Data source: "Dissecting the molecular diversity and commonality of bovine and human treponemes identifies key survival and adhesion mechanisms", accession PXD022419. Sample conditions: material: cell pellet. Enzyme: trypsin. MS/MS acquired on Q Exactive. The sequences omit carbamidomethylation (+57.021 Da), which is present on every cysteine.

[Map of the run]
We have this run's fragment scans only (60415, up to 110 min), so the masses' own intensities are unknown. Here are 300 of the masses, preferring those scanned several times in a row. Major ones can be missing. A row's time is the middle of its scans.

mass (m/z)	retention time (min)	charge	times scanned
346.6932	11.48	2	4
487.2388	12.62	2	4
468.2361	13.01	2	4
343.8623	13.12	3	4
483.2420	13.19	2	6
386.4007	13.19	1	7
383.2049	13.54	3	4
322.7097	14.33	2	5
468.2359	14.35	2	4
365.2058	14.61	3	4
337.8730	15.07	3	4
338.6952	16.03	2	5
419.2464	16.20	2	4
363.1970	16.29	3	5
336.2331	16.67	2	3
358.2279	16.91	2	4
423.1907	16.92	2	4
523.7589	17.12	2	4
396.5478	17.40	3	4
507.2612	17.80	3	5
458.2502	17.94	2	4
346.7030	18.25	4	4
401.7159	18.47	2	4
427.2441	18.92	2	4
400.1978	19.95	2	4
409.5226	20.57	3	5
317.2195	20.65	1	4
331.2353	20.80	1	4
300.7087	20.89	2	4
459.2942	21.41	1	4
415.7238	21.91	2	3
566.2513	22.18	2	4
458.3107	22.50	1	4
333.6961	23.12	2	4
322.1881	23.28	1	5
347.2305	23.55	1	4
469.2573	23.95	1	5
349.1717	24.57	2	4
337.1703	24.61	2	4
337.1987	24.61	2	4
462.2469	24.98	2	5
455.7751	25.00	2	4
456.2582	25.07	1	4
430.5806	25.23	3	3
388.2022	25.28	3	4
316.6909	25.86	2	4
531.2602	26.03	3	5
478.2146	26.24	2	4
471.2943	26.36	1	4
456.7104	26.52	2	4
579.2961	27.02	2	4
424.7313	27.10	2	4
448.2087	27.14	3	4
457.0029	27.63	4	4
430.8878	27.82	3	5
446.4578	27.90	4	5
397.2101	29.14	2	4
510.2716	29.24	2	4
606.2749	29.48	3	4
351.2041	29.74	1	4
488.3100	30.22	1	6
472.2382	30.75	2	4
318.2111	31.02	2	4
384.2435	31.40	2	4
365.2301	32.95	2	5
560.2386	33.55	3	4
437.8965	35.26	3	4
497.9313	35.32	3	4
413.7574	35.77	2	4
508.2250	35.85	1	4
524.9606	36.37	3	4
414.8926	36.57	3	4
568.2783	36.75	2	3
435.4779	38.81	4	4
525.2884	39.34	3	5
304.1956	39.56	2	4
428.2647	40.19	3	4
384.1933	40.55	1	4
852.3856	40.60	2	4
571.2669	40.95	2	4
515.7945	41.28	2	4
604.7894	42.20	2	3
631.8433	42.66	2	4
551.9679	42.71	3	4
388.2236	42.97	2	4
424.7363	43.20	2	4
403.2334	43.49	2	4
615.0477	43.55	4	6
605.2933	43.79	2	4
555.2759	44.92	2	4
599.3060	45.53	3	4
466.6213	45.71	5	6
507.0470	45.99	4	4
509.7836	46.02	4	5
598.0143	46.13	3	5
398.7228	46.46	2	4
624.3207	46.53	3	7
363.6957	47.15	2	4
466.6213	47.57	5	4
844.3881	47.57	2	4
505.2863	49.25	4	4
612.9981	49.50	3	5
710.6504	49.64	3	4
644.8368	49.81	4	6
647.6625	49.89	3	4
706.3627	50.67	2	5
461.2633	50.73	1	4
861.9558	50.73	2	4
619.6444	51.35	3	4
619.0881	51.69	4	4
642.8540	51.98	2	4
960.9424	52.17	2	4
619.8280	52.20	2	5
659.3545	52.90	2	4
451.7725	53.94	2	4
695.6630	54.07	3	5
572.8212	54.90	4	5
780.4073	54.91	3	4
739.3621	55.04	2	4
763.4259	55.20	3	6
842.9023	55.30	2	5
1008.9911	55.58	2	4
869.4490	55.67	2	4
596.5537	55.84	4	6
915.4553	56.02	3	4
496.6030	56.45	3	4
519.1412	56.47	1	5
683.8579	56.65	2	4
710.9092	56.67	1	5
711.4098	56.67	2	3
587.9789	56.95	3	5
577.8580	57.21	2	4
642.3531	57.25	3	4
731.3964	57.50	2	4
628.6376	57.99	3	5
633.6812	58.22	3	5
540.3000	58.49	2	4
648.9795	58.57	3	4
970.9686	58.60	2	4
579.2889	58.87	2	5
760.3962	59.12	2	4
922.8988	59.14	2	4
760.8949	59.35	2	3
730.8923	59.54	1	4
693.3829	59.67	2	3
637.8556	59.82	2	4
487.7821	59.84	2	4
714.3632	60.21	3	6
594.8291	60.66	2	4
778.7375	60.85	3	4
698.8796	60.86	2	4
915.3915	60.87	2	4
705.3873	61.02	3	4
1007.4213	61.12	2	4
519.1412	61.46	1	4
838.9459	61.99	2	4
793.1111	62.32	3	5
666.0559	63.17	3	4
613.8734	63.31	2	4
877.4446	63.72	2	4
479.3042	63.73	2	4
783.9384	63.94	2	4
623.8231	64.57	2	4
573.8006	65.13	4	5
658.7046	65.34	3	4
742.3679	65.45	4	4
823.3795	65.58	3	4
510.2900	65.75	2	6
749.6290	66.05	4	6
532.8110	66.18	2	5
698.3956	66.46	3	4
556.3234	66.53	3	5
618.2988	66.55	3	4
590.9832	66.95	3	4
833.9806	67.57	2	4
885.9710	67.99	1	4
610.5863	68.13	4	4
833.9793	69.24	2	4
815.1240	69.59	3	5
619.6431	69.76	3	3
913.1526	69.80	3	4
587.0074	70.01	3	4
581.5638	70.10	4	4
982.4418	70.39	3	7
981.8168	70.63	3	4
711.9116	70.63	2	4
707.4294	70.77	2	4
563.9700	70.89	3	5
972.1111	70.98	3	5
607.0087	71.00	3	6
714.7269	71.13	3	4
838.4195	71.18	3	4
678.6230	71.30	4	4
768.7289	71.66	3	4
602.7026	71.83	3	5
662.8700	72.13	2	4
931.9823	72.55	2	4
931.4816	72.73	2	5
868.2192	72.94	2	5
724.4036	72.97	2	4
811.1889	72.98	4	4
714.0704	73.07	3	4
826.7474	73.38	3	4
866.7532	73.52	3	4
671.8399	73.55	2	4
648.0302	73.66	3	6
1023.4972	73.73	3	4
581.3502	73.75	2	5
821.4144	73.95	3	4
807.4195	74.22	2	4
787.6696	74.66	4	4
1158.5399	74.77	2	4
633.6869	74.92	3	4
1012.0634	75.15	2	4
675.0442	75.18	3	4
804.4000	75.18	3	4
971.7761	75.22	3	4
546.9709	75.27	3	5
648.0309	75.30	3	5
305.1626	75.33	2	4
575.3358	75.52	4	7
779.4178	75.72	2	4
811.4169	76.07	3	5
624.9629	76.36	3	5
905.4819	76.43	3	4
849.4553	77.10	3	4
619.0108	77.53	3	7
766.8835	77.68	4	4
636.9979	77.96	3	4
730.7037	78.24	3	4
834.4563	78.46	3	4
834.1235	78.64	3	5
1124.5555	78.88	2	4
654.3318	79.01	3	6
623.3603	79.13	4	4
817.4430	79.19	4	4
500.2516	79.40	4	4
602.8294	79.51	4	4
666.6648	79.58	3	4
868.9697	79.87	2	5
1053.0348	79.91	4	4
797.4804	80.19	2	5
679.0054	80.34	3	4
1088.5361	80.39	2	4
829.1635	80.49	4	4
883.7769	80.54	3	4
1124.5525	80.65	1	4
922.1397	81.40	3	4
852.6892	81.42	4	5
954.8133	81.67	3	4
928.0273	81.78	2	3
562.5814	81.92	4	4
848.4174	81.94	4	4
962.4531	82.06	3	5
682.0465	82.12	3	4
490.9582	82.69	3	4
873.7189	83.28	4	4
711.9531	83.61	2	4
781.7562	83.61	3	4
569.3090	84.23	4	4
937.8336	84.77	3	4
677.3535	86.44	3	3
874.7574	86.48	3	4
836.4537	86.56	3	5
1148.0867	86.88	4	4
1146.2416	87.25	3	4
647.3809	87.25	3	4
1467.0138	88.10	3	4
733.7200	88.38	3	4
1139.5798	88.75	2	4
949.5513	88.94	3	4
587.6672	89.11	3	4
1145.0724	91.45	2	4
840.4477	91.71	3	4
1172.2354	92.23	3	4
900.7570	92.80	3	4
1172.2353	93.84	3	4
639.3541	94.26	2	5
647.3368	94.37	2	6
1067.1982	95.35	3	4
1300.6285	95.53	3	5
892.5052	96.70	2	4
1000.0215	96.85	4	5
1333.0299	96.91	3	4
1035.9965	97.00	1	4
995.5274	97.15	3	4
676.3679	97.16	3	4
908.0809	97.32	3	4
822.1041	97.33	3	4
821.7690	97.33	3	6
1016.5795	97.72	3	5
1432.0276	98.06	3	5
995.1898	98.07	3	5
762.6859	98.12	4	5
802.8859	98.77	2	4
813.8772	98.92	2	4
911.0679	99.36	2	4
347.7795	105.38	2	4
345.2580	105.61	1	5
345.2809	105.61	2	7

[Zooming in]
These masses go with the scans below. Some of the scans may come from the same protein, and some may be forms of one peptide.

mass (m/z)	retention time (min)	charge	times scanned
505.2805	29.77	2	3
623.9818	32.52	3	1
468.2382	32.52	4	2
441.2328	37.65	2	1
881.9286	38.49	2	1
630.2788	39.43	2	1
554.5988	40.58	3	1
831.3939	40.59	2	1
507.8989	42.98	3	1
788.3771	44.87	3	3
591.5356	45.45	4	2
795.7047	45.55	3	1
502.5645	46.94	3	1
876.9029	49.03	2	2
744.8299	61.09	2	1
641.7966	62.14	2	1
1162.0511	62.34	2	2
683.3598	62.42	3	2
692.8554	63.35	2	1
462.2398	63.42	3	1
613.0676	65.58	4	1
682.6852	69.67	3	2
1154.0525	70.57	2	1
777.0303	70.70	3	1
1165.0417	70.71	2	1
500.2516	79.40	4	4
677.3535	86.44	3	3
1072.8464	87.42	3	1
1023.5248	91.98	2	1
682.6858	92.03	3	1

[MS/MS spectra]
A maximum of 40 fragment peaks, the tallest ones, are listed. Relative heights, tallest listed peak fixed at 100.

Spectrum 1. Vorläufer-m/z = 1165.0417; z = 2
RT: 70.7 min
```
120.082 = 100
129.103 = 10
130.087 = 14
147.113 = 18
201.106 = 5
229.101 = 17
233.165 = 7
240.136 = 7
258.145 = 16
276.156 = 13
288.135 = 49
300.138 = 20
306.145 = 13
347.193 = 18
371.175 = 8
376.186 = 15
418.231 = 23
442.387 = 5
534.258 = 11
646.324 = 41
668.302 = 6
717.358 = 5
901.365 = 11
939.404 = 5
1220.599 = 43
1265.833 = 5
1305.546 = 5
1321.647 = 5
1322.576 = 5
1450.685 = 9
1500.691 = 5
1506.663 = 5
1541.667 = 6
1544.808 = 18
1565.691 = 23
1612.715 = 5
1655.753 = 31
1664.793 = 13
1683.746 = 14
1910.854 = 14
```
Leading candidate: ASFIDMVDETPAIEAAPMAAEK and a sodium ion in place of a proton (+21.982 Da), position not fixed by the fragments, fairly high
From: Cytochrome C oxidase subunit II (cfpA, A0A0B7GZM6, Treponema phagedenis)
Peak identities:
120.082 Imm-F
288.135 b3-H2O
1220.599 y12
646.324 y6
1655.753 a16
418.231 y4
300.138 int(APM)
347.193 y3
147.113 y1
229.101 int(PM)
258.145 y2-H2O
376.186 int(FID)
1683.746 b16
1910.854 y18
130.087 y1-NH3
306.145 b3
1664.793 y16
276.156 y2
534.258 b5
129.103 y1-H2O
1450.685 y14
371.175 int(AAPM)
240.136 int(AAP)
1541.667 b14
1612.715 b15
717.358 y7
201.106 int(PM-CO)
1321.647 y13

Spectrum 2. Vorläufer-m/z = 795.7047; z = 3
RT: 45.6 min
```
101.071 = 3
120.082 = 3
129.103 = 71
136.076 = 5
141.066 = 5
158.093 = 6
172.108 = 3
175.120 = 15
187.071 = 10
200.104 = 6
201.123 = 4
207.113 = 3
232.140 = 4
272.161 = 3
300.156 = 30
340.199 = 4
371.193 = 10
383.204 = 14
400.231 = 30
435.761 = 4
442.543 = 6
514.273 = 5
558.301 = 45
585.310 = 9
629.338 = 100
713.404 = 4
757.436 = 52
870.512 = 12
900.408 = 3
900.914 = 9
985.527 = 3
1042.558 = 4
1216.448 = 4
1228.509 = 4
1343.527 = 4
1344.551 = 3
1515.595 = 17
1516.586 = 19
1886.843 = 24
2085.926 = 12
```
Leading candidate: ADIAQSFATADDDGDIKAGTPAGR with a sodium ion in place of a proton (+21.982 Da); the site is not settled, fairly high
From: Cytochrome C oxidase subunit II (cfpA, A0A0B7GZM6, Treponema phagedenis)
Peak identities:
629.338 y7
757.436 y8
558.301 y6
300.156 b3
400.231 y4
1886.843 y19
1516.586 b15 isotope
1515.595 b15
175.120 y1
383.204 y4-NH3
870.512 y9
2085.926 y21
187.071 b2
371.193 b4
200.104 int(AQ)
158.093 y1-NH3
1042.558 y11
435.761 y9++
232.140 y2
1343.527 b13
1228.509 b12
101.071 Imm-Q
272.161 a3
120.082 Imm-F
172.108 int(AQ-CO)
900.408 y18++
985.527 y10

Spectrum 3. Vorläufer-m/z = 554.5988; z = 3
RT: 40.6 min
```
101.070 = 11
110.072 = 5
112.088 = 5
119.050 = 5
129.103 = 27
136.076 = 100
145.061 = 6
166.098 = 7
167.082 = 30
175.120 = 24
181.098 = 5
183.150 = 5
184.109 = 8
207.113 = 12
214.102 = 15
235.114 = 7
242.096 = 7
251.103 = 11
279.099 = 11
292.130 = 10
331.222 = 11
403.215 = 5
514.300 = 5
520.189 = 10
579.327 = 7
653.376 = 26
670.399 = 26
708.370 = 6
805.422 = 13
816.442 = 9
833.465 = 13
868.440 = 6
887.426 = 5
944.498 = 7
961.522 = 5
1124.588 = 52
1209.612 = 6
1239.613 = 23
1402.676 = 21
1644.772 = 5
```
Leading candidate: QMYDYQYPIERR, high
From: Cytochrome C oxidase subunit II (cfpA, A0A0B7GZM6, Treponema phagedenis)
Peak identities:
136.076 Imm-Y
1124.588 y8
653.376 y5-NH3
670.399 y5
175.120 y1
1239.613 y9
1402.676 y10
833.465 y6
251.103 int(YD-CO)
331.222 y2
101.070 a1
279.099 int(YD)
292.130 int(YQ)
520.189 b4-H2O
816.442 y6-NH3
944.498 y7-NH3
242.096 b2-H2O
961.522 y7
112.088 Imm-R-NH3

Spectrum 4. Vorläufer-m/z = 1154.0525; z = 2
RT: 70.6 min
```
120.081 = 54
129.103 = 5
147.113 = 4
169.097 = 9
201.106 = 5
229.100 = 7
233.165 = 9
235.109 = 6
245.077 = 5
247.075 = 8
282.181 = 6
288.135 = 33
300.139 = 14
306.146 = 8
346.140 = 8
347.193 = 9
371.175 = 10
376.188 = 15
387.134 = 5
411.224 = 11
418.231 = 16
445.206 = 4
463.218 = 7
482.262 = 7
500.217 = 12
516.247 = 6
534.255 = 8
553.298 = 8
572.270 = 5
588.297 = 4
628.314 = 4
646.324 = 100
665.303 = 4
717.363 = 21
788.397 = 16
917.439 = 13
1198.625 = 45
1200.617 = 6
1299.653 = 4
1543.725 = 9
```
Against scan 1, this peptide measures about 21.98 Da lighter. The peaks in common include that scan's b3, b5, y1, y3, y4, y6 and y7. Shifted by that mass: scan 1's y12 to 1198.625, y13 to 1299.653.
Leading candidate: ASFIDMVDETPAIEAAPMAAEK, high
From: Cytochrome C oxidase subunit II (cfpA, A0A0B7GZM6, Treponema phagedenis)
Peak identities:
646.324 y6
120.081 Imm-F
1198.625 y12
288.135 b3-H2O
717.363 y7
788.397 y8
418.231 y4
376.188 int(FID)
300.139 int(APM)
917.439 y9
500.217 int(PMAAE)
411.224 int(PAIE)
371.175 int(AAPM)
347.193 y3
169.097 int(PA)
1543.725 y15
247.075 int(DM)
306.146 b3
553.298 int(PAIEAA)
534.255 b5
482.262 int(PAIEA)
229.100 int(PM)
463.218 int(SFID)
282.181 int(PAI)
516.247 b5-H2O
235.109 int(SF)
201.106 int(PM-CO)
245.077 int(DE)
129.103 y1-H2O
147.113 y1
1299.653 y13
665.303 b6
628.314 y6-H2O

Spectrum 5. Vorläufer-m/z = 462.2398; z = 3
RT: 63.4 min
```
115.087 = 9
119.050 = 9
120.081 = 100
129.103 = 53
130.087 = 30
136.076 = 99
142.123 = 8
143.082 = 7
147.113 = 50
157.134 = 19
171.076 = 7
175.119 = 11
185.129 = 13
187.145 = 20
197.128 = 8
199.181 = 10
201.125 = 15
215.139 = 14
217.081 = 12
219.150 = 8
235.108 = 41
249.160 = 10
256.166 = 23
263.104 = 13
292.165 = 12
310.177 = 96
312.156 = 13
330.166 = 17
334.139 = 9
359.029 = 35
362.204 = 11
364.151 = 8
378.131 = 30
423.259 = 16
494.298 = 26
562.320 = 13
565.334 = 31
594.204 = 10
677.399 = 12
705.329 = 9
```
Leading candidate: ITDFDDLAAIYK, high
From: Cytochrome C oxidase subunit II (cfpA, A0A0B7GZM6, Treponema phagedenis)
Peak identities:
120.081 Imm-F
136.076 Imm-Y
310.177 y2
129.103 y1-H2O
147.113 y1
235.108 int(DF-CO)
565.334 y5
130.087 y1-NH3
378.131 int(DFD)
494.298 y4
256.166 int(LAA)
187.145 a2
157.134 int(LA-CO)
330.166 b3
423.259 y3
215.139 b2
312.156 b3-H2O
185.129 int(LA)
263.104 int(DF)
217.081 int(TD)
292.165 y2-H2O
115.087 int(AA-CO)
364.151 int(TDF)
197.128 b2-H2O
143.082 int(AA)

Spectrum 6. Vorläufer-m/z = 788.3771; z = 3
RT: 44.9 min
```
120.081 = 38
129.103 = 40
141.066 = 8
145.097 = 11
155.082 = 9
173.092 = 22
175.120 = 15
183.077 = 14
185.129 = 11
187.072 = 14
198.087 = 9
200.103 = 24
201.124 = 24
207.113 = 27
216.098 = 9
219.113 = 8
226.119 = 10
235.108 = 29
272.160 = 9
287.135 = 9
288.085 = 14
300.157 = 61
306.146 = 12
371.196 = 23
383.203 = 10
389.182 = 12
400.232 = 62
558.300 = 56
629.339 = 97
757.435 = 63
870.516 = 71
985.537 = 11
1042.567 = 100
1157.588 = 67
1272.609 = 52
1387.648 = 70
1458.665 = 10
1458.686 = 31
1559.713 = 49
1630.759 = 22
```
Relative to scan 2, this peptide measures about 21.98 Da lighter. Shared peaks include that scan's y1, y4, y6, y7, y8, y9, y10 and y11.
Leading candidate: ADIAQSFATADDDGDIKAGTPAGR, high
From: Cytochrome C oxidase subunit II (cfpA, A0A0B7GZM6, Treponema phagedenis)
Peak identities:
1042.567 y11
629.339 y7
870.516 y9
1387.648 y14
1157.588 y12
757.435 y8
400.232 y4
300.157 b3
558.300 y6
1272.609 y13
1559.713 y16
120.081 Imm-F
1458.686 y15
235.108 int(SF)
207.113 int(SF-CO)
200.103 int(AQ)
371.196 b4
173.092 int(AT)
1630.759 y17
175.120 y1
187.072 b2
288.085 int(DDG)
306.146 int(SFA)
145.097 int(AT-CO)
985.537 y10
185.129 int(IA)
383.203 y4-NH3
226.119 int(PAG)
155.082 int(AT-H2O)
272.160 a3
287.135 int(AQS)
198.087 int(QS-H2O)
216.098 int(QS)
219.113 int(FA)

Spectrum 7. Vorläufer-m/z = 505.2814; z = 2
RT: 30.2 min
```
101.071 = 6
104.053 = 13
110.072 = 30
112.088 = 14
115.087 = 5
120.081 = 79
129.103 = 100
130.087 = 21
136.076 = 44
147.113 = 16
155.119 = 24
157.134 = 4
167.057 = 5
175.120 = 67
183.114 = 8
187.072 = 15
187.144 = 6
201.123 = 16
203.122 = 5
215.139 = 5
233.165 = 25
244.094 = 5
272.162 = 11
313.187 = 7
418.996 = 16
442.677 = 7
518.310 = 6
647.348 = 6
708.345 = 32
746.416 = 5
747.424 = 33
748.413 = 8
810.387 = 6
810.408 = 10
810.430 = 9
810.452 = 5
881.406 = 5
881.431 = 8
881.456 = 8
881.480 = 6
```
Leading candidate: KAYEVMIR, high
From: Cytochrome C oxidase subunit II (cfpA, A0A0B7GZM6, Treponema phagedenis)
Peak identities:
175.120 y1
136.076 Imm-Y
112.088 Imm-R-NH3
104.053 Imm-M
810.408 y6
881.456 y7
183.114 b2-NH3
647.348 y5
518.310 y4

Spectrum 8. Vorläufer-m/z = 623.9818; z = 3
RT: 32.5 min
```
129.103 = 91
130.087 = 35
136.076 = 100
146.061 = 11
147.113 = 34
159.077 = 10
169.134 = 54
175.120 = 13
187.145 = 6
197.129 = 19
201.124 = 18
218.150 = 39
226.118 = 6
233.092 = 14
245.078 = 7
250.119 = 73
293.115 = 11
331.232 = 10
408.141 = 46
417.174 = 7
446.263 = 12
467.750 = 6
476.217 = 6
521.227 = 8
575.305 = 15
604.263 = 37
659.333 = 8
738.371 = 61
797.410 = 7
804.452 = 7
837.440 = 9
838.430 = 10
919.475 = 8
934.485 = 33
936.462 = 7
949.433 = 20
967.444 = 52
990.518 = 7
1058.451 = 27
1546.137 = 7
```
Leading candidate: NYKDKTGEPVYEDIAK, high
From: Cytochrome C oxidase subunit II (cfpA, A0A0B7GZM6, Treponema phagedenis)
Peak identities:
136.076 Imm-Y
129.103 y1-H2O
250.119 a2
738.371 y6
169.134 int(PV-CO)
408.141 int(YED)
218.150 y2
604.263 int(PVYED)
130.087 y1-NH3
147.113 y1
934.485 y8
197.129 int(PV)
201.124 y2-NH3
575.305 y5
446.263 y4
293.115 int(YE)
159.077 int(TG)
331.232 y3
837.440 y7
521.227 int(YEDI)
245.078 int(ED)
467.750 y8++

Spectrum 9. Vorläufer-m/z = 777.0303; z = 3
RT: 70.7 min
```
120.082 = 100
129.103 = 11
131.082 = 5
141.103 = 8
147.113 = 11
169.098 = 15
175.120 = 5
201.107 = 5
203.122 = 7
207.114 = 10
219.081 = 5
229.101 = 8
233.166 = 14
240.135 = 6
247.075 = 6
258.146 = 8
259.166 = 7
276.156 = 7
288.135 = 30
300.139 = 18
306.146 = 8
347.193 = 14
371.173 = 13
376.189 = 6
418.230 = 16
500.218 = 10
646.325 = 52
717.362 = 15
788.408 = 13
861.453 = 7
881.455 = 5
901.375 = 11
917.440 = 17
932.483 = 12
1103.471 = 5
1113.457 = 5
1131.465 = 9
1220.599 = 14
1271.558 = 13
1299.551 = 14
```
Same neutral mass as scan 1, in a different charge state and at about the same time. A modification may sit on another residue here, which would move the fragments between the two sites. The peaks in common include scan 1's b3, y1, y2, y3, y4, y6 and y7.
Leading candidate: ASFIDMVDETPAIEAAPMAAEK, carrying a sodium ion in place of a proton (+21.982 Da) at an undetermined site, fairly high
From: Cytochrome C oxidase subunit II (cfpA, A0A0B7GZM6, Treponema phagedenis)
Peak identities:
120.082 Imm-F
646.325 y6
288.135 b3-H2O
300.139 int(APM)
917.440 y9
418.230 y4
169.098 int(PA)
717.362 y7
347.193 y3
1299.551 b12
1271.558 a12
371.173 int(AAPM)
147.113 y1
901.375 b8
129.103 y1-H2O
500.218 int(PMAAE)
1131.465 b10
258.146 y2-H2O
306.146 b3
141.103 int(PA-CO)
229.101 int(PM)
276.156 y2
376.189 int(FID)
240.135 int(AAP)
247.075 int(DM)
201.107 y4-NH3++
1103.471 a10
131.082 a2
1113.457 b10-H2O
219.081 int(DM-CO)

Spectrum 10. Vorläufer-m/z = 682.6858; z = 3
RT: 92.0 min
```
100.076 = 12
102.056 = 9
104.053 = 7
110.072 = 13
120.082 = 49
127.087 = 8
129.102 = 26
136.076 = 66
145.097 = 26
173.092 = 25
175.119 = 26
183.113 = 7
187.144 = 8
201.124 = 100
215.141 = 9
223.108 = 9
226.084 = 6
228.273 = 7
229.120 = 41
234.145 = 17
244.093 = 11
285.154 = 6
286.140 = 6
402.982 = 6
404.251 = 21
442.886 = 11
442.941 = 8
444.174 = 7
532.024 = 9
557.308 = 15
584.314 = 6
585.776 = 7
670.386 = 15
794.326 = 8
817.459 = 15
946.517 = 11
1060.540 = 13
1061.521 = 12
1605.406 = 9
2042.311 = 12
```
Leading candidate: ATLDGMANVLNEFLH(ox)GISK, low
From: Cytochrome C oxidase subunit II (cfpA, A0A0B7GZM6, Treponema phagedenis), if the peptide is right
Peak identities:
120.082 Imm-F
145.097 a2
129.102 y1-H2O
173.092 b2
404.251 y4
234.145 y2
670.386 y6
557.308 y5
817.459 y7
110.072 Imm-H
1060.540 y9
102.056 Imm-E
104.053 Imm-M
285.154 int(ANV)
286.140 int(LDG)

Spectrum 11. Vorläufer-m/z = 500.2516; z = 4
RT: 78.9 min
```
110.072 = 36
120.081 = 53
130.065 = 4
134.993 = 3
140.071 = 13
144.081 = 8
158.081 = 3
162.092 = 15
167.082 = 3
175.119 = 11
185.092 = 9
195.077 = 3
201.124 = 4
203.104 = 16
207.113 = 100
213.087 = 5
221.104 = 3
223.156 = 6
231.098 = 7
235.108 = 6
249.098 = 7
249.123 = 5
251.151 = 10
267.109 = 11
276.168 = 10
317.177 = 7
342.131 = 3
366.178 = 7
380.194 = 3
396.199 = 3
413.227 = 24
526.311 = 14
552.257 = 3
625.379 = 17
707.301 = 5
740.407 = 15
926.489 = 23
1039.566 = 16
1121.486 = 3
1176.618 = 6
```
Leading candidate: SFETEVEHLWDVIHTR, high
From: Cytochrome C oxidase subunit II (cfpA, A0A0B7GZM6, Treponema phagedenis)
Peak identities:
207.113 y3++
120.081 Imm-F
110.072 Imm-H
413.227 y3
926.489 y7
625.379 y5
1039.566 y8
203.104 int(ET-CO)
740.407 y6
526.311 y4
175.119 y1
267.109 int(EH)
251.151 int(HL)
276.168 y2
366.178 int(VEH)
249.098 int(EH-H2O)
231.098 int(ET)
235.108 b2
223.156 int(HL-CO)
1176.618 y9
213.087 int(ET-H2O)
396.199 y3-NH3
380.194 int(EHL)
552.257 int(HLWD)

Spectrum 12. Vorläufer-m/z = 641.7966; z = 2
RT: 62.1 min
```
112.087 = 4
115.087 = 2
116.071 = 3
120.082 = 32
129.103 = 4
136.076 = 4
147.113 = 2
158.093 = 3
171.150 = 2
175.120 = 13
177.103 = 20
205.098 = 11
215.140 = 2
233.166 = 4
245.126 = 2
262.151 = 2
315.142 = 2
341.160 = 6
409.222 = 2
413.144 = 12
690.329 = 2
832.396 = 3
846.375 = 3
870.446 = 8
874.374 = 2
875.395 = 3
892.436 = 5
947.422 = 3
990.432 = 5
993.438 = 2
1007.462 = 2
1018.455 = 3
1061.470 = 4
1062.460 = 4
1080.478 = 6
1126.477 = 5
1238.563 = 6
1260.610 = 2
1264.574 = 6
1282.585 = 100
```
Leading candidate: GFADAAFATFSR + a sodium ion in place of a proton (+21.982 Da) (site open), fairly high
From: Cytochrome C oxidase subunit II (cfpA, A0A0B7GZM6, Treponema phagedenis)
Peak identities:
1282.585 precursor
120.082 Imm-F
177.103 a2
175.120 y1
413.144 b4
205.098 b2
870.446 y8
990.432 y9-NH3
112.087 Imm-R-NH3
1061.470 y10-NH3
158.093 y1-NH3
846.375 a9
874.374 b9
409.222 y3
1007.462 y9
262.151 y2
245.126 y2-NH3

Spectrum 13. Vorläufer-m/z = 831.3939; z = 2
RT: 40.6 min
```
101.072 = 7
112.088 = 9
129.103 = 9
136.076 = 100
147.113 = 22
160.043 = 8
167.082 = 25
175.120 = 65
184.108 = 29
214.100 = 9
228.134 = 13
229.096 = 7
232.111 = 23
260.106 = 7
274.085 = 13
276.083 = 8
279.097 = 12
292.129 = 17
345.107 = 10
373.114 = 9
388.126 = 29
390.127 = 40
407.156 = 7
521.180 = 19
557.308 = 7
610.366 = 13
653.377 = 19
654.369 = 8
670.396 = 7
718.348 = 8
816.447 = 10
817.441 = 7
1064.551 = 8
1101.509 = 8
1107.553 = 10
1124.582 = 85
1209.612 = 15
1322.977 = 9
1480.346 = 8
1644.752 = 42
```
The same neutral mass as scan 3, in a different charge state and at about the same time. Shared peaks include scan 3's y1, y5 and y8.
Leading candidate: QMYDYQYPIERR, fairly high
From: Cytochrome C oxidase subunit II (cfpA, A0A0B7GZM6, Treponema phagedenis)
Peak identities:
136.076 Imm-Y
1124.582 y8
175.120 y1
232.111 a2
653.377 y5-NH3
521.180 b4-NH3
292.129 int(YQ)
279.097 int(YD)
1107.553 y8-NH3
816.447 y6-NH3
112.088 Imm-R-NH3
101.072 a1
407.156 int(DYQ)
260.106 b2
670.396 y5

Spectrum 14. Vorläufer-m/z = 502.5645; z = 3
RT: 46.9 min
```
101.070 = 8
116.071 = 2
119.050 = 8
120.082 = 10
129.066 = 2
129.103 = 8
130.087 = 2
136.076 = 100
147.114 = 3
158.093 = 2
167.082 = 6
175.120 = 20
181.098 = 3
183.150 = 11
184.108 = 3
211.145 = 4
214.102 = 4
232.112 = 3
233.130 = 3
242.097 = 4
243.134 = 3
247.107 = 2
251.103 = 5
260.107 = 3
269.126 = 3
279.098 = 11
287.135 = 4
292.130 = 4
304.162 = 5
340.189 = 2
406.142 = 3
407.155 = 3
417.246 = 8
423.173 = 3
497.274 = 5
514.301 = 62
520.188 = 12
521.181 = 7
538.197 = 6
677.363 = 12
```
Against scan 13, the neutral mass is about 156.10 Da lighter. Shared peaks include that scan's b2 and y1. Shifted by that mass: that scan's y5 to 514.301 (y4 here).
Leading candidate: QMYDYQYPIER, high
From: Cytochrome C oxidase subunit II (cfpA, A0A0B7GZM6, Treponema phagedenis)
Peak identities:
136.076 Imm-Y
514.301 y4
175.120 y1
520.188 b4-H2O
677.363 y5
279.098 int(YD)
183.150 int(PI-CO)
417.246 y3
101.070 a1
538.197 b4
251.103 int(YD-CO)
304.162 y2
497.274 y4-NH3
292.130 int(YQ)
211.145 int(PI)
287.135 y2-NH3
242.097 b2-H2O
260.107 b2
232.112 a2
406.142 b3-NH3
423.173 b3
407.155 int(DYQ)
243.134 int(IE)
158.093 y1-NH3
340.189 int(PIE)

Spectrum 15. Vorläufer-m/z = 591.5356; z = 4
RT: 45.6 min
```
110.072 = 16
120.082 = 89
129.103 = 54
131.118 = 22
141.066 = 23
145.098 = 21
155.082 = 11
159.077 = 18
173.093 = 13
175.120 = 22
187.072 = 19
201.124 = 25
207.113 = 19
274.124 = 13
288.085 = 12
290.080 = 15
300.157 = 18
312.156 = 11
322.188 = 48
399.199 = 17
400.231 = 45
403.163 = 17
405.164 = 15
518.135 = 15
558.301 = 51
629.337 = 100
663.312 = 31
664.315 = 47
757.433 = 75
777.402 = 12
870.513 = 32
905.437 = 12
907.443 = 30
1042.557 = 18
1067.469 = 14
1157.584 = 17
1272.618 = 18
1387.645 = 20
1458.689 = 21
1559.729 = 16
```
Same neutral mass as scan 6, in a different charge state. The peaks in common include scan 6's y8, y9, y11, y12, y13, y14, y15 and y16.
Leading candidate: ADIAQSFATADDDGDIKAGTPAGR, high
From: Cytochrome C oxidase subunit II (cfpA, A0A0B7GZM6, Treponema phagedenis)
Peak identities:
629.337 y7
120.082 Imm-F
757.433 y8
558.301 y6
400.231 y4
870.513 y9
175.120 y1
145.098 int(AT-CO)
1458.689 y15
1387.645 y14
187.072 b2
300.157 b3
1272.618 y13
1042.557 y11
159.077 a2
1157.584 y12
1559.729 y16
173.093 int(AT)
905.437 b9
288.085 int(DDG)
155.082 int(AT-H2O)

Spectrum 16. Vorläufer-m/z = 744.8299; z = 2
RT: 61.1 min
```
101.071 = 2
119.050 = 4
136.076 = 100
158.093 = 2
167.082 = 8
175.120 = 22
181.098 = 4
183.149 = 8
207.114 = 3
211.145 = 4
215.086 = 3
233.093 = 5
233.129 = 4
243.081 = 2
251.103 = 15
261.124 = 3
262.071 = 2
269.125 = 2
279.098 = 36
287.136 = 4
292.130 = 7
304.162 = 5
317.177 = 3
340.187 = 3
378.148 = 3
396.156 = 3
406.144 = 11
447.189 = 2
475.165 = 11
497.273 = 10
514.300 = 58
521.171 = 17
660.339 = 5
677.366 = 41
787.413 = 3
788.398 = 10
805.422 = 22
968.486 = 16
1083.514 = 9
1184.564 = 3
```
Compared with scan 14, this peptide measures about 17.03 Da lighter. Shared peaks include scan 14's y1, y2, y4 and y5. Moved by the same mass: that scan's b2 to 243.081, b3 to 406.144, b4 to 521.171.
Leading candidate: (pyro)-QMYDYQYPIER, high
From: Cytochrome C oxidase subunit II (cfpA, A0A0B7GZM6, Treponema phagedenis)
Peak identities:
136.076 Imm-Y
514.300 y4
677.366 y5
279.098 int(YD)
805.422 y6
175.120 y1
521.171 b4
968.486 y7
251.103 int(YD-CO)
406.144 b3
497.273 y4-NH3
788.398 y6-NH3
1083.514 y8
183.149 int(PI-CO)
292.130 int(YQ)
660.339 y5-NH3
304.162 y2
233.129 int(YP-CO)
211.145 int(PI)
287.136 y2-NH3
340.187 int(PIE)
378.148 a3
261.124 int(YP)
215.086 a2
787.413 y6-H2O
243.081 b2
101.071 Imm-Q
158.093 y1-NH3

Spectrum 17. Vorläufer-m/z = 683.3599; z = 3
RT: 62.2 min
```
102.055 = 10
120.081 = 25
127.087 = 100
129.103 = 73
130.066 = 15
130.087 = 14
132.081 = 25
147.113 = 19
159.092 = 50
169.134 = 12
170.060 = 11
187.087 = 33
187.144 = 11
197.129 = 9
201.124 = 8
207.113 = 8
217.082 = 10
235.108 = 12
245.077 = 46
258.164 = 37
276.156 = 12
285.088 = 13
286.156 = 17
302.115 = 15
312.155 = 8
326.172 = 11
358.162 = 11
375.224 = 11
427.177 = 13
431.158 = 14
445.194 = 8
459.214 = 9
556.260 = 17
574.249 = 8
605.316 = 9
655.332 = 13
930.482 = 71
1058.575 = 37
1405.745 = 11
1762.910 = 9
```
Leading candidate: VWDEISFIKPVETEVEK, high
From: Cytochrome C oxidase subunit II (cfpA, A0A0B7GZM6, Treponema phagedenis)
Peak identities:
129.103 y1-H2O
930.482 y8
159.092 Imm-W
258.164 a2
1058.575 y9
120.081 Imm-F
147.113 y1
556.260 int(PVETE)
286.156 b2
130.066 y2-NH3++
130.087 y1-NH3
431.158 int(WDE)
655.332 int(PVETEV)
276.156 y2
326.172 int(PVE)
1405.745 y12
358.162 int(DEI)
375.224 y3
102.055 Imm-E
1762.910 y15
605.316 y5
445.194 int(DEIS)

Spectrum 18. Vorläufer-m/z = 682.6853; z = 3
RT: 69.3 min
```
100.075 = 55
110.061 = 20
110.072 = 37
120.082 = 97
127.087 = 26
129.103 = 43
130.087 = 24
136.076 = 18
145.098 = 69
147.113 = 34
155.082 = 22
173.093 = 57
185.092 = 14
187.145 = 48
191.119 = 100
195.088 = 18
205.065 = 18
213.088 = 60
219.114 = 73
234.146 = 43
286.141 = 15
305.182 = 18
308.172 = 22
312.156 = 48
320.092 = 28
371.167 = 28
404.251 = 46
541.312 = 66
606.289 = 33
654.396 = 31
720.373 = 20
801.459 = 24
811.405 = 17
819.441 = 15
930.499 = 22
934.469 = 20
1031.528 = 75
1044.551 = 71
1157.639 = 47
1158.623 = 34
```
Leading candidate: ATLDGM(ox)ANVLNEFLHGISK, high
From: Cytochrome C oxidase subunit II (cfpA, A0A0B7GZM6, Treponema phagedenis)
Peak identities:
120.082 Imm-F
1044.551 y9
145.098 a2
541.312 y5
173.093 b2
1157.639 y10
404.251 y4
234.146 y2
129.103 y1-H2O
110.072 Imm-H
147.113 y1
654.396 y6
320.092 int(DGM(ox))
801.459 y7
130.087 y1-NH3
308.172 int(LHG)
930.499 y8
155.082 b2-H2O
205.065 int(GM(ox))
195.088 int(HG)
286.141 int(LDG)

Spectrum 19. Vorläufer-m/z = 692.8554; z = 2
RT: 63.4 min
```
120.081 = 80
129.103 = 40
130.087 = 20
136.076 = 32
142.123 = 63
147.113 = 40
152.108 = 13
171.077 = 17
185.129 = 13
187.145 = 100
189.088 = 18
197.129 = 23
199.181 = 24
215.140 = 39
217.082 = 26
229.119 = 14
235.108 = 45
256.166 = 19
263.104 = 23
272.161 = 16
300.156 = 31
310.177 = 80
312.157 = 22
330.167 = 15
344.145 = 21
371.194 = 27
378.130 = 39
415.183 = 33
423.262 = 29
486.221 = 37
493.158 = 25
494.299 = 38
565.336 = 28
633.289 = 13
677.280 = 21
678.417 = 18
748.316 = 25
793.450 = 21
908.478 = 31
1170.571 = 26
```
The same neutral mass as scan 5, at another charge and at about the same time. The peaks in common include that scan's b2, b3, y1, y2, y3, y4 and y5.
Leading candidate: ITDFDDLAAIYK, high
From: Cytochrome C oxidase subunit II (cfpA, A0A0B7GZM6, Treponema phagedenis)
Peak identities:
187.145 a2
120.081 Imm-F
310.177 y2
235.108 int(DF-CO)
147.113 y1
129.103 y1-H2O
378.130 int(DFD)
215.140 b2
494.299 y4
415.183 int(DDLA)
136.076 Imm-Y
908.478 y8
300.156 int(DLA)
423.262 y3
565.336 y5
371.194 int(DLAA)
217.082 int(TD)
1170.571 y10
493.158 int(DFDD)
263.104 int(DF)
197.129 b2-H2O
312.157 b3-H2O
793.450 y7
344.145 int(DDL)
130.087 y1-NH3
256.166 int(LAA)
189.088 int(TD-CO)
678.417 y6
330.167 b3
229.119 int(DL)
185.129 int(LA)

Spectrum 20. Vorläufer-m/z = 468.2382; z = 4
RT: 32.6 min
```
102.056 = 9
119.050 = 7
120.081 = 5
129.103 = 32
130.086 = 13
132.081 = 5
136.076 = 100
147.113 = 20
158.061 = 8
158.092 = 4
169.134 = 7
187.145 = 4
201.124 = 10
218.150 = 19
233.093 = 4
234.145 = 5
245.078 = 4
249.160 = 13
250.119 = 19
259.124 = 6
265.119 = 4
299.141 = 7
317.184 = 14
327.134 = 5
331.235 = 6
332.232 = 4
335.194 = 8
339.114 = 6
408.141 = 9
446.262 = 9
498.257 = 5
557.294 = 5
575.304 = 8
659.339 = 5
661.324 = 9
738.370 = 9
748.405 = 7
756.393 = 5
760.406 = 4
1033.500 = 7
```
The same neutral mass as scan 8, at another charge and at about the same time. Shared peaks include that scan's y1, y2, y3, y4, y5 and y6.
Leading candidate: NYKDKTGEPVYEDIAK, fairly high
From: Cytochrome C oxidase subunit II (cfpA, A0A0B7GZM6, Treponema phagedenis)
Peak identities:
136.076 Imm-Y
129.103 y1-H2O
147.113 y1
218.150 y2
250.119 a2
130.086 y1-NH3
201.124 y2-NH3
102.056 Imm-E
446.262 y4
408.141 int(YED)
738.370 y6
575.304 y5
1033.500 b9
331.235 y3
557.294 y5-H2O
245.078 int(ED)

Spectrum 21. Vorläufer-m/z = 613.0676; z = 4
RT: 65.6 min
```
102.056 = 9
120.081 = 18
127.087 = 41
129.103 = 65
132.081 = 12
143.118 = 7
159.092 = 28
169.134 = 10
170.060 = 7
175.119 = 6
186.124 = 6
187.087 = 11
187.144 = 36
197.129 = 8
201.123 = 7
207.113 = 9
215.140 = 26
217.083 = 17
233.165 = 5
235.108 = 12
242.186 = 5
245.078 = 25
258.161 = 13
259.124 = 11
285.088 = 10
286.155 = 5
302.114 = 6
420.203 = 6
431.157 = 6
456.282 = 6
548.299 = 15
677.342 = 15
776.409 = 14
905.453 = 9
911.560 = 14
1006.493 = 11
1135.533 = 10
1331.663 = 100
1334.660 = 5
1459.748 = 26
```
Relative to scan 17, this peptide measures about 401.18 Da heavier. The peaks in common include that scan's b2. Shifted by that mass: scan 17's y1 to 548.299 (y4 here), y2 to 677.342 (y5 here), y3 to 776.409 (y6 here), y5 to 1006.493 (y8 here), y8 to 1331.663 (y11 here).
Leading candidate: VWDEISFIKPVETEVEKMNR, high
From: Cytochrome C oxidase subunit II (cfpA, A0A0B7GZM6, Treponema phagedenis)
Peak identities:
1331.663 y11
159.092 Imm-W
1459.748 y12
245.078 int(DE)
120.081 Imm-F
217.083 int(DE-CO)
548.299 y4
677.342 y5
776.409 y6
258.161 a2
235.108 int(SF)
1006.493 y8
1135.533 y9
169.134 int(PV-CO)
905.453 y7
207.113 int(SF-CO)
102.056 Imm-E
197.129 int(PV)
201.123 int(IS)
175.119 y1
420.203 y3
431.157 int(WDE)
302.114 int(WD)
286.155 b2
242.186 int(IK)

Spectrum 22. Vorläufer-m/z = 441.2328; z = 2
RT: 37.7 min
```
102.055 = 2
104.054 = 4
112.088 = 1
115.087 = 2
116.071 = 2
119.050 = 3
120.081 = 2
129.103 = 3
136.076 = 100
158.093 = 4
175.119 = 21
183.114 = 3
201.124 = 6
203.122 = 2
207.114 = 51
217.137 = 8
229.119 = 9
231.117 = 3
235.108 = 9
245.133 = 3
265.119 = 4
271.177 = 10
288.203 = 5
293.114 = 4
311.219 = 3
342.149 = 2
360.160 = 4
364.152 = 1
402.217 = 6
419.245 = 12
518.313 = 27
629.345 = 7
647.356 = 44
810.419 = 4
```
Compared with scan 7, this peptide measures about 128.10 Da lighter. The peaks in common include that scan's y1, y4, y5 and y6.
Leading candidate: AYEVMIR, high
From: Cytochrome C oxidase subunit II (cfpA, A0A0B7GZM6, Treponema phagedenis)
Peak identities:
136.076 Imm-Y
207.114 a2
647.356 y5
518.313 y4
175.119 y1
419.245 y3
271.177 y2-NH3
235.108 b2
229.119 int(EV)
217.137 int(MI-CO)
629.345 y5-H2O
201.124 int(EV-CO)
402.217 y3-NH3
288.203 y2
810.419 y6
158.093 y1-NH3
265.119 int(YE-CO)
104.054 Imm-M
360.160 int(EVM)
293.114 int(YE)
245.133 int(MI)
231.117 int(VM)
102.055 Imm-E
203.122 int(VM-CO)
342.149 int(EVM-H2O)
364.152 b3
112.088 Imm-R-NH3

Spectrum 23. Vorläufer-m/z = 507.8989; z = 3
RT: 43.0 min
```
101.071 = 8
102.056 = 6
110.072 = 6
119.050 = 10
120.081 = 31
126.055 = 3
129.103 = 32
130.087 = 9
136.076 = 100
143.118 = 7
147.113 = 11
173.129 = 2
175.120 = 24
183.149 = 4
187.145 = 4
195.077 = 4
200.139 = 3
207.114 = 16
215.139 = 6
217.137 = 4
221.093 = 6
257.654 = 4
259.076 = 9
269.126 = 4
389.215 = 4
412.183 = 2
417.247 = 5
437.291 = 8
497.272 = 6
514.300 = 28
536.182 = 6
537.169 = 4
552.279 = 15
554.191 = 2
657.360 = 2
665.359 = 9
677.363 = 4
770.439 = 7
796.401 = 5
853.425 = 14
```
Against scan 14, the neutral mass is about 16.00 Da heavier. Shared peaks include that scan's y1, y3, y4 and y5. Shifted by that mass: scan 14's b4 to 554.191.
Leading candidate: QM(ox)YDYQYPIER, fairly high
From: Cytochrome C oxidase subunit II (cfpA, A0A0B7GZM6, Treponema phagedenis)
Peak identities:
136.076 Imm-Y
514.300 y4
175.120 y1
259.076 b2-NH3
101.071 a1
102.056 Imm-E
536.182 b4-H2O
497.272 y4-NH3
417.247 y3
537.169 b4-NH3
677.363 y5
257.654 y4++
554.191 b4

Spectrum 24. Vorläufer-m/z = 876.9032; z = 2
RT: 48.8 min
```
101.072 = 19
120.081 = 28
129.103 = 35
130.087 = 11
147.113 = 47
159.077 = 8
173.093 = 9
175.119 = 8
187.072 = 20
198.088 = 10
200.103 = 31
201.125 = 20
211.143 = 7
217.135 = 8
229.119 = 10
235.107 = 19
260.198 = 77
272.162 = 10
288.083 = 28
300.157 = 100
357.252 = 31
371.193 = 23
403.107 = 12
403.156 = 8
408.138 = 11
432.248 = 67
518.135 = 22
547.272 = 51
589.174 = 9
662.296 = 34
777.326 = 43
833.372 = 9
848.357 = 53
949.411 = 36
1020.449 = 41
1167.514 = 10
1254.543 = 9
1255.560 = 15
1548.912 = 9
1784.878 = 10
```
Compared with scan 6, the neutral mass is about 610.32 Da lighter. Recurring here: that scan's b2, b3 and b4. Shifted by that mass: that scan's y8 to 147.113 (y1 here), y9 to 260.198 (y2 here), y11 to 432.248 (y4 here), y12 to 547.272 (y5 here), y13 to 662.296 (y6 here).
Leading candidate: ADIAQSFATADDDGDIK, high
From: Cytochrome C oxidase subunit II (cfpA, A0A0B7GZM6, Treponema phagedenis)
Peak identities:
300.157 b3
260.198 y2
432.248 y4
848.357 y8
547.272 y5
147.113 y1
777.326 y7
1020.449 y10
949.411 y9
129.103 y1-H2O
662.296 y6
200.103 int(AQ)
120.081 Imm-F
288.083 int(DDG)
371.193 b4
201.125 int(DI-CO)
187.072 b2
101.072 Imm-Q
235.107 int(SF)
403.107 int(DDDG)
130.087 y1-NH3
272.162 a3
229.119 int(DI)
1167.514 y11
1254.543 y12
173.093 int(AT)
159.077 a2

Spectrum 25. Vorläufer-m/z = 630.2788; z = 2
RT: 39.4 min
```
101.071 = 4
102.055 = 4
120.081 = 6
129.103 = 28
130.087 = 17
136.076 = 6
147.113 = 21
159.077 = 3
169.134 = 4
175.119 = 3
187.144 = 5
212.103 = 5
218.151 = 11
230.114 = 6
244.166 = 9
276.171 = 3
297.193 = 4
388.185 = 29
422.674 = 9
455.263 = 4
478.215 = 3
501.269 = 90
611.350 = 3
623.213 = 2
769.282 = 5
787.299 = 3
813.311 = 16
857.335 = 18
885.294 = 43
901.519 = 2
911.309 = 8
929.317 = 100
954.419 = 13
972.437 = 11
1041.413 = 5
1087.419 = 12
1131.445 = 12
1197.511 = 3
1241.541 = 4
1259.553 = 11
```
Leading candidate: TGEPVYEDIAK + a calcium ion in place of two protons (+37.947 Da) (site open), fairly high
From: Cytochrome C oxidase subunit II (cfpA, A0A0B7GZM6, Treponema phagedenis)
Peak identities:
929.317 b8
129.103 y1-H2O
147.113 y1
130.087 y1-NH3
954.419 y8-H2O
1259.553 precursor
972.437 y8
218.151 y2
911.309 b8-H2O
136.076 Imm-Y
102.055 Imm-E
159.077 b2

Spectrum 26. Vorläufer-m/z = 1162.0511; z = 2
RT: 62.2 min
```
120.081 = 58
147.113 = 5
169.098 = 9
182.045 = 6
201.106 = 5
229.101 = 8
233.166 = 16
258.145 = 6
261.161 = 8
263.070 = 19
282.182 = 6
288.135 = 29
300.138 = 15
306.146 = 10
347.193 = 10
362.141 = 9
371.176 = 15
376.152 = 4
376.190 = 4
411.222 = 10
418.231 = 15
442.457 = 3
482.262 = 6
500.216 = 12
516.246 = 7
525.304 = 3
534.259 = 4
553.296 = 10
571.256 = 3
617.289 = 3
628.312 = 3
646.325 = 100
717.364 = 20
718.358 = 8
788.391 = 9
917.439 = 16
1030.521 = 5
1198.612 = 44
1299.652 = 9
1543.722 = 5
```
Against scan 4, this peptide measures about 16.00 Da heavier. The peaks in common include that scan's y4, y6, y7, y8, y9, y12, y13 and y15.
Leading candidate: ASFIDM(ox)VDETPAIEAAPMAAEK, high
From: Cytochrome C oxidase subunit II (cfpA, A0A0B7GZM6, Treponema phagedenis)
Peak identities:
646.325 y6
120.081 Imm-F
1198.612 y12
288.135 b3-H2O
717.364 y7
263.070 int(DM(ox))
233.166 int(FI-CO)
917.439 y9
418.231 y4
371.176 int(AAPM)
300.138 int(APM)
500.216 int(PMAAE)
306.146 b3
347.193 y3
411.222 int(PAIE)
553.296 int(PAIEAA)
362.141 int(DM(ox)V)
788.391 y8
1299.652 y13
169.098 int(PA)
261.161 int(FI)
229.101 int(PM)
516.246 b5-H2O
258.145 y2-H2O
282.182 int(PAI)
482.262 int(PAIEA)
201.106 int(PM-CO)
1030.521 y10
1543.722 y15
147.113 y1
376.152 int(IDM(ox))
376.190 int(FID)
534.259 b5
617.289 b6-CH4SO
628.312 y6-H2O

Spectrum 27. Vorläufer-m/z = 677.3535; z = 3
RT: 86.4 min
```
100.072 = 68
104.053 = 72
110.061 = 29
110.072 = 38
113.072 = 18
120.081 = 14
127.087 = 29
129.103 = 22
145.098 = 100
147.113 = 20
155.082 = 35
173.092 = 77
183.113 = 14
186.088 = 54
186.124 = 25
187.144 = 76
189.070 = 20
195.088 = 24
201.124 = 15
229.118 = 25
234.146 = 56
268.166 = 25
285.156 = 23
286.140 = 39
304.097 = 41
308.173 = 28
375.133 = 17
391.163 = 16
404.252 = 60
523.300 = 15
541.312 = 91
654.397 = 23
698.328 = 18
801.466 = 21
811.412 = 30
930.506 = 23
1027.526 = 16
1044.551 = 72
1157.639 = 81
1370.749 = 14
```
Compared with scan 18, the neutral mass is about 16.00 Da lighter. Recurring here: that scan's y2, y4, y5, y6, y7, y8, y9 and y10.
Leading candidate: ATLDGMANVLNEFLHGISK, high
From: Cytochrome C oxidase subunit II (cfpA, A0A0B7GZM6, Treponema phagedenis)
Peak identities:
145.098 a2
541.312 y5
1157.639 y10
173.092 b2
1044.551 y9
104.053 Imm-M
404.252 y4
234.146 y2
186.088 int(AN)
304.097 int(DGM)
286.140 int(LDG)
110.072 Imm-H
155.082 b2-H2O
308.173 int(LHG)
268.166 b3-H2O
229.118 int(LD)
195.088 int(HG)
930.506 y8
654.397 y6
285.156 int(ANV)
129.103 y1-H2O
801.466 y7
189.070 int(GM)
147.113 y1
375.133 int(DGMA)
1027.526 y9-NH3
391.163 int(NEF)
201.124 int(IS)
523.300 y5-H2O
183.113 int(IS-H2O)
120.081 Imm-F
1370.749 y12

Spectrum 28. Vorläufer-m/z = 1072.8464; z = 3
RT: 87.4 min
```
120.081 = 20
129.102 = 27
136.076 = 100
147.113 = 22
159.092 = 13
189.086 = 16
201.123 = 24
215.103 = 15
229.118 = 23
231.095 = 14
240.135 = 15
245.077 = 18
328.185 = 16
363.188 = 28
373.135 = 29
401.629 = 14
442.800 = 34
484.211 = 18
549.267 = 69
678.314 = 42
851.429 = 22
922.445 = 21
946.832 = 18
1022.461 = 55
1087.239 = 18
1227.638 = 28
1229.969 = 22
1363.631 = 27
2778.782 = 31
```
Leading candidate: no peptide assigned

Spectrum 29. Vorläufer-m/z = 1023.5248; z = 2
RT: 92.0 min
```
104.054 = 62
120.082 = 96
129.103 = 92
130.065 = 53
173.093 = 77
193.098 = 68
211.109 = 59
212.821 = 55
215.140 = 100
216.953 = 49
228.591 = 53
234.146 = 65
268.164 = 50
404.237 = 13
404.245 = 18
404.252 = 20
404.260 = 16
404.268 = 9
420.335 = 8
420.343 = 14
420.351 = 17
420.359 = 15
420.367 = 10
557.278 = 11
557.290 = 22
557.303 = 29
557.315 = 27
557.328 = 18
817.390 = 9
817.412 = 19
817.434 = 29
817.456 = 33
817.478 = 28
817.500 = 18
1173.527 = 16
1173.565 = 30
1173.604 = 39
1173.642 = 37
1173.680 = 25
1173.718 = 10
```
Same neutral mass as scan 18, in a different charge state, but 23 min later. A modification may sit on another residue here, which would move the fragments between the two sites. Shared peaks include scan 18's b2, y2 and y4.
Leading candidate: ATLDGMANVLNEFLH(ox)GISK, fairly high
From: Cytochrome C oxidase subunit II (cfpA, A0A0B7GZM6, Treponema phagedenis)
Peak identities:
120.082 Imm-F
129.103 y1-H2O
173.093 b2
234.146 y2
104.054 Imm-M
268.164 b3-H2O
1173.642 y10
817.456 y7
557.303 y5
404.252 y4

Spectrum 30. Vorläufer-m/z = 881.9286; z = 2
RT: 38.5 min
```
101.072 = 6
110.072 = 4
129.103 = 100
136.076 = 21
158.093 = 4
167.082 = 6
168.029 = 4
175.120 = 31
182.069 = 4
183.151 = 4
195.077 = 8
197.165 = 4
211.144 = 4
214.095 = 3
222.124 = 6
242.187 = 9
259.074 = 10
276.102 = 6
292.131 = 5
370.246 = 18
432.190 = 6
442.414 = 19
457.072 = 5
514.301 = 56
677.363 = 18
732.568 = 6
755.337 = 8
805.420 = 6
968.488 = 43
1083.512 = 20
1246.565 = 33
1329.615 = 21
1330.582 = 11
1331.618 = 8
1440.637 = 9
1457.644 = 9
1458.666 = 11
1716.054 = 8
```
Compared with scan 23, the neutral mass is about 241.17 Da heavier. The peaks in common include that scan's y1, y4 and y5.
Leading candidate: LKQM(ox)YDYQYPIER, high
From: Cytochrome C oxidase subunit II (cfpA, A0A0B7GZM6, Treponema phagedenis)
Peak identities:
514.301 y4
968.488 y7
1246.565 y9
175.120 y1
1329.615 y10-CH4SO
136.076 Imm-Y
1083.512 y8
677.363 y5
370.246 b3
242.187 b2
276.102 int(QM(ox))
805.420 y6
101.072 Imm-Q
292.131 int(YQ)
211.144 int(PI)
158.093 y1-NH3
183.151 int(PI-CO)

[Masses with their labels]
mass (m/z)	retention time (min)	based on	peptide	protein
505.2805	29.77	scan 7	KAYEVMIR	cfpA
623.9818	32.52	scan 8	NYKDKTGEPVYEDIAK	cfpA
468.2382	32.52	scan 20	NYKDKTGEPVYEDIAK	cfpA
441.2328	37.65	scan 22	AYEVMIR	cfpA
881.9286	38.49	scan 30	LKQM(ox)YDYQYPIER	cfpA
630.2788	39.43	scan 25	TGEPVYEDIAK and a calcium ion in place of two protons (+37.947 Da), position not fixed by the fragments	cfpA
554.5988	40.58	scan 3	QMYDYQYPIERR	cfpA
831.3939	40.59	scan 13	QMYDYQYPIERR	cfpA
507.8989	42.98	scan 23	QM(ox)YDYQYPIER	cfpA
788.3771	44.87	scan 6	ADIAQSFATADDDGDIKAGTPAGR	cfpA
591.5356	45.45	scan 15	ADIAQSFATADDDGDIKAGTPAGR	cfpA
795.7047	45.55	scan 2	ADIAQSFATADDDGDIKAGTPAGR and a sodium ion in place of a proton (+21.982 Da), position not fixed by the fragments	cfpA
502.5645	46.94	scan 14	QMYDYQYPIER	cfpA
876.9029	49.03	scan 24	ADIAQSFATADDDGDIK	cfpA
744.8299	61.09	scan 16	(pyro)-QMYDYQYPIER	cfpA
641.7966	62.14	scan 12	GFADAAFATFSR with a sodium ion in place of a proton (+21.982 Da); the site is not settled	cfpA
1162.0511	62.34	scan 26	ASFIDM(ox)VDETPAIEAAPMAAEK	cfpA
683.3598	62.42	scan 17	VWDEISFIKPVETEVEK	cfpA
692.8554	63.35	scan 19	ITDFDDLAAIYK	cfpA
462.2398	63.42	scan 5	ITDFDDLAAIYK	cfpA
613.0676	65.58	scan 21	VWDEISFIKPVETEVEKMNR	cfpA
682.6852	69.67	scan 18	ATLDGM(ox)ANVLNEFLHGISK	cfpA
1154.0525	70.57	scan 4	ASFIDMVDETPAIEAAPMAAEK	cfpA
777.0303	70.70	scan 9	ASFIDMVDETPAIEAAPMAAEK with a sodium ion in place of a proton (+21.982 Da); the site is not settled	cfpA
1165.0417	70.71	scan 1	ASFIDMVDETPAIEAAPMAAEK with a sodium ion in place of a proton (+21.982 Da) (unlocalised)	cfpA
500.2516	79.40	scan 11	SFETEVEHLWDVIHTR	cfpA
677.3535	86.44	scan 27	ATLDGMANVLNEFLHGISK	cfpA
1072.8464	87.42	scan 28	unassigned	-
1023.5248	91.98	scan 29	ATLDGMANVLNEFLH(ox)GISK	cfpA
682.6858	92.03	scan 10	ATLDGMANVLNEFLH(ox)GISK (only a guess)	cfpA, if the peptide is right

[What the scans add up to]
- Scans 1, 2, 3, 4, 5, 6, 7, 8, 9, 11, 12, 13, 14, 15, 16, 17, 18, 19, 20, 21, 22, 23, 24, 25, 26, 27, 29 and 30: 16 peptides of Cytochrome C oxidase subunit II (cfpA, A0A0B7GZM6, Treponema phagedenis). These scans cover residues 403-426, 436-447, 453-488, 508-521, 564-594 and 601-646 of its 679 residues. Scan 10 may belong here too.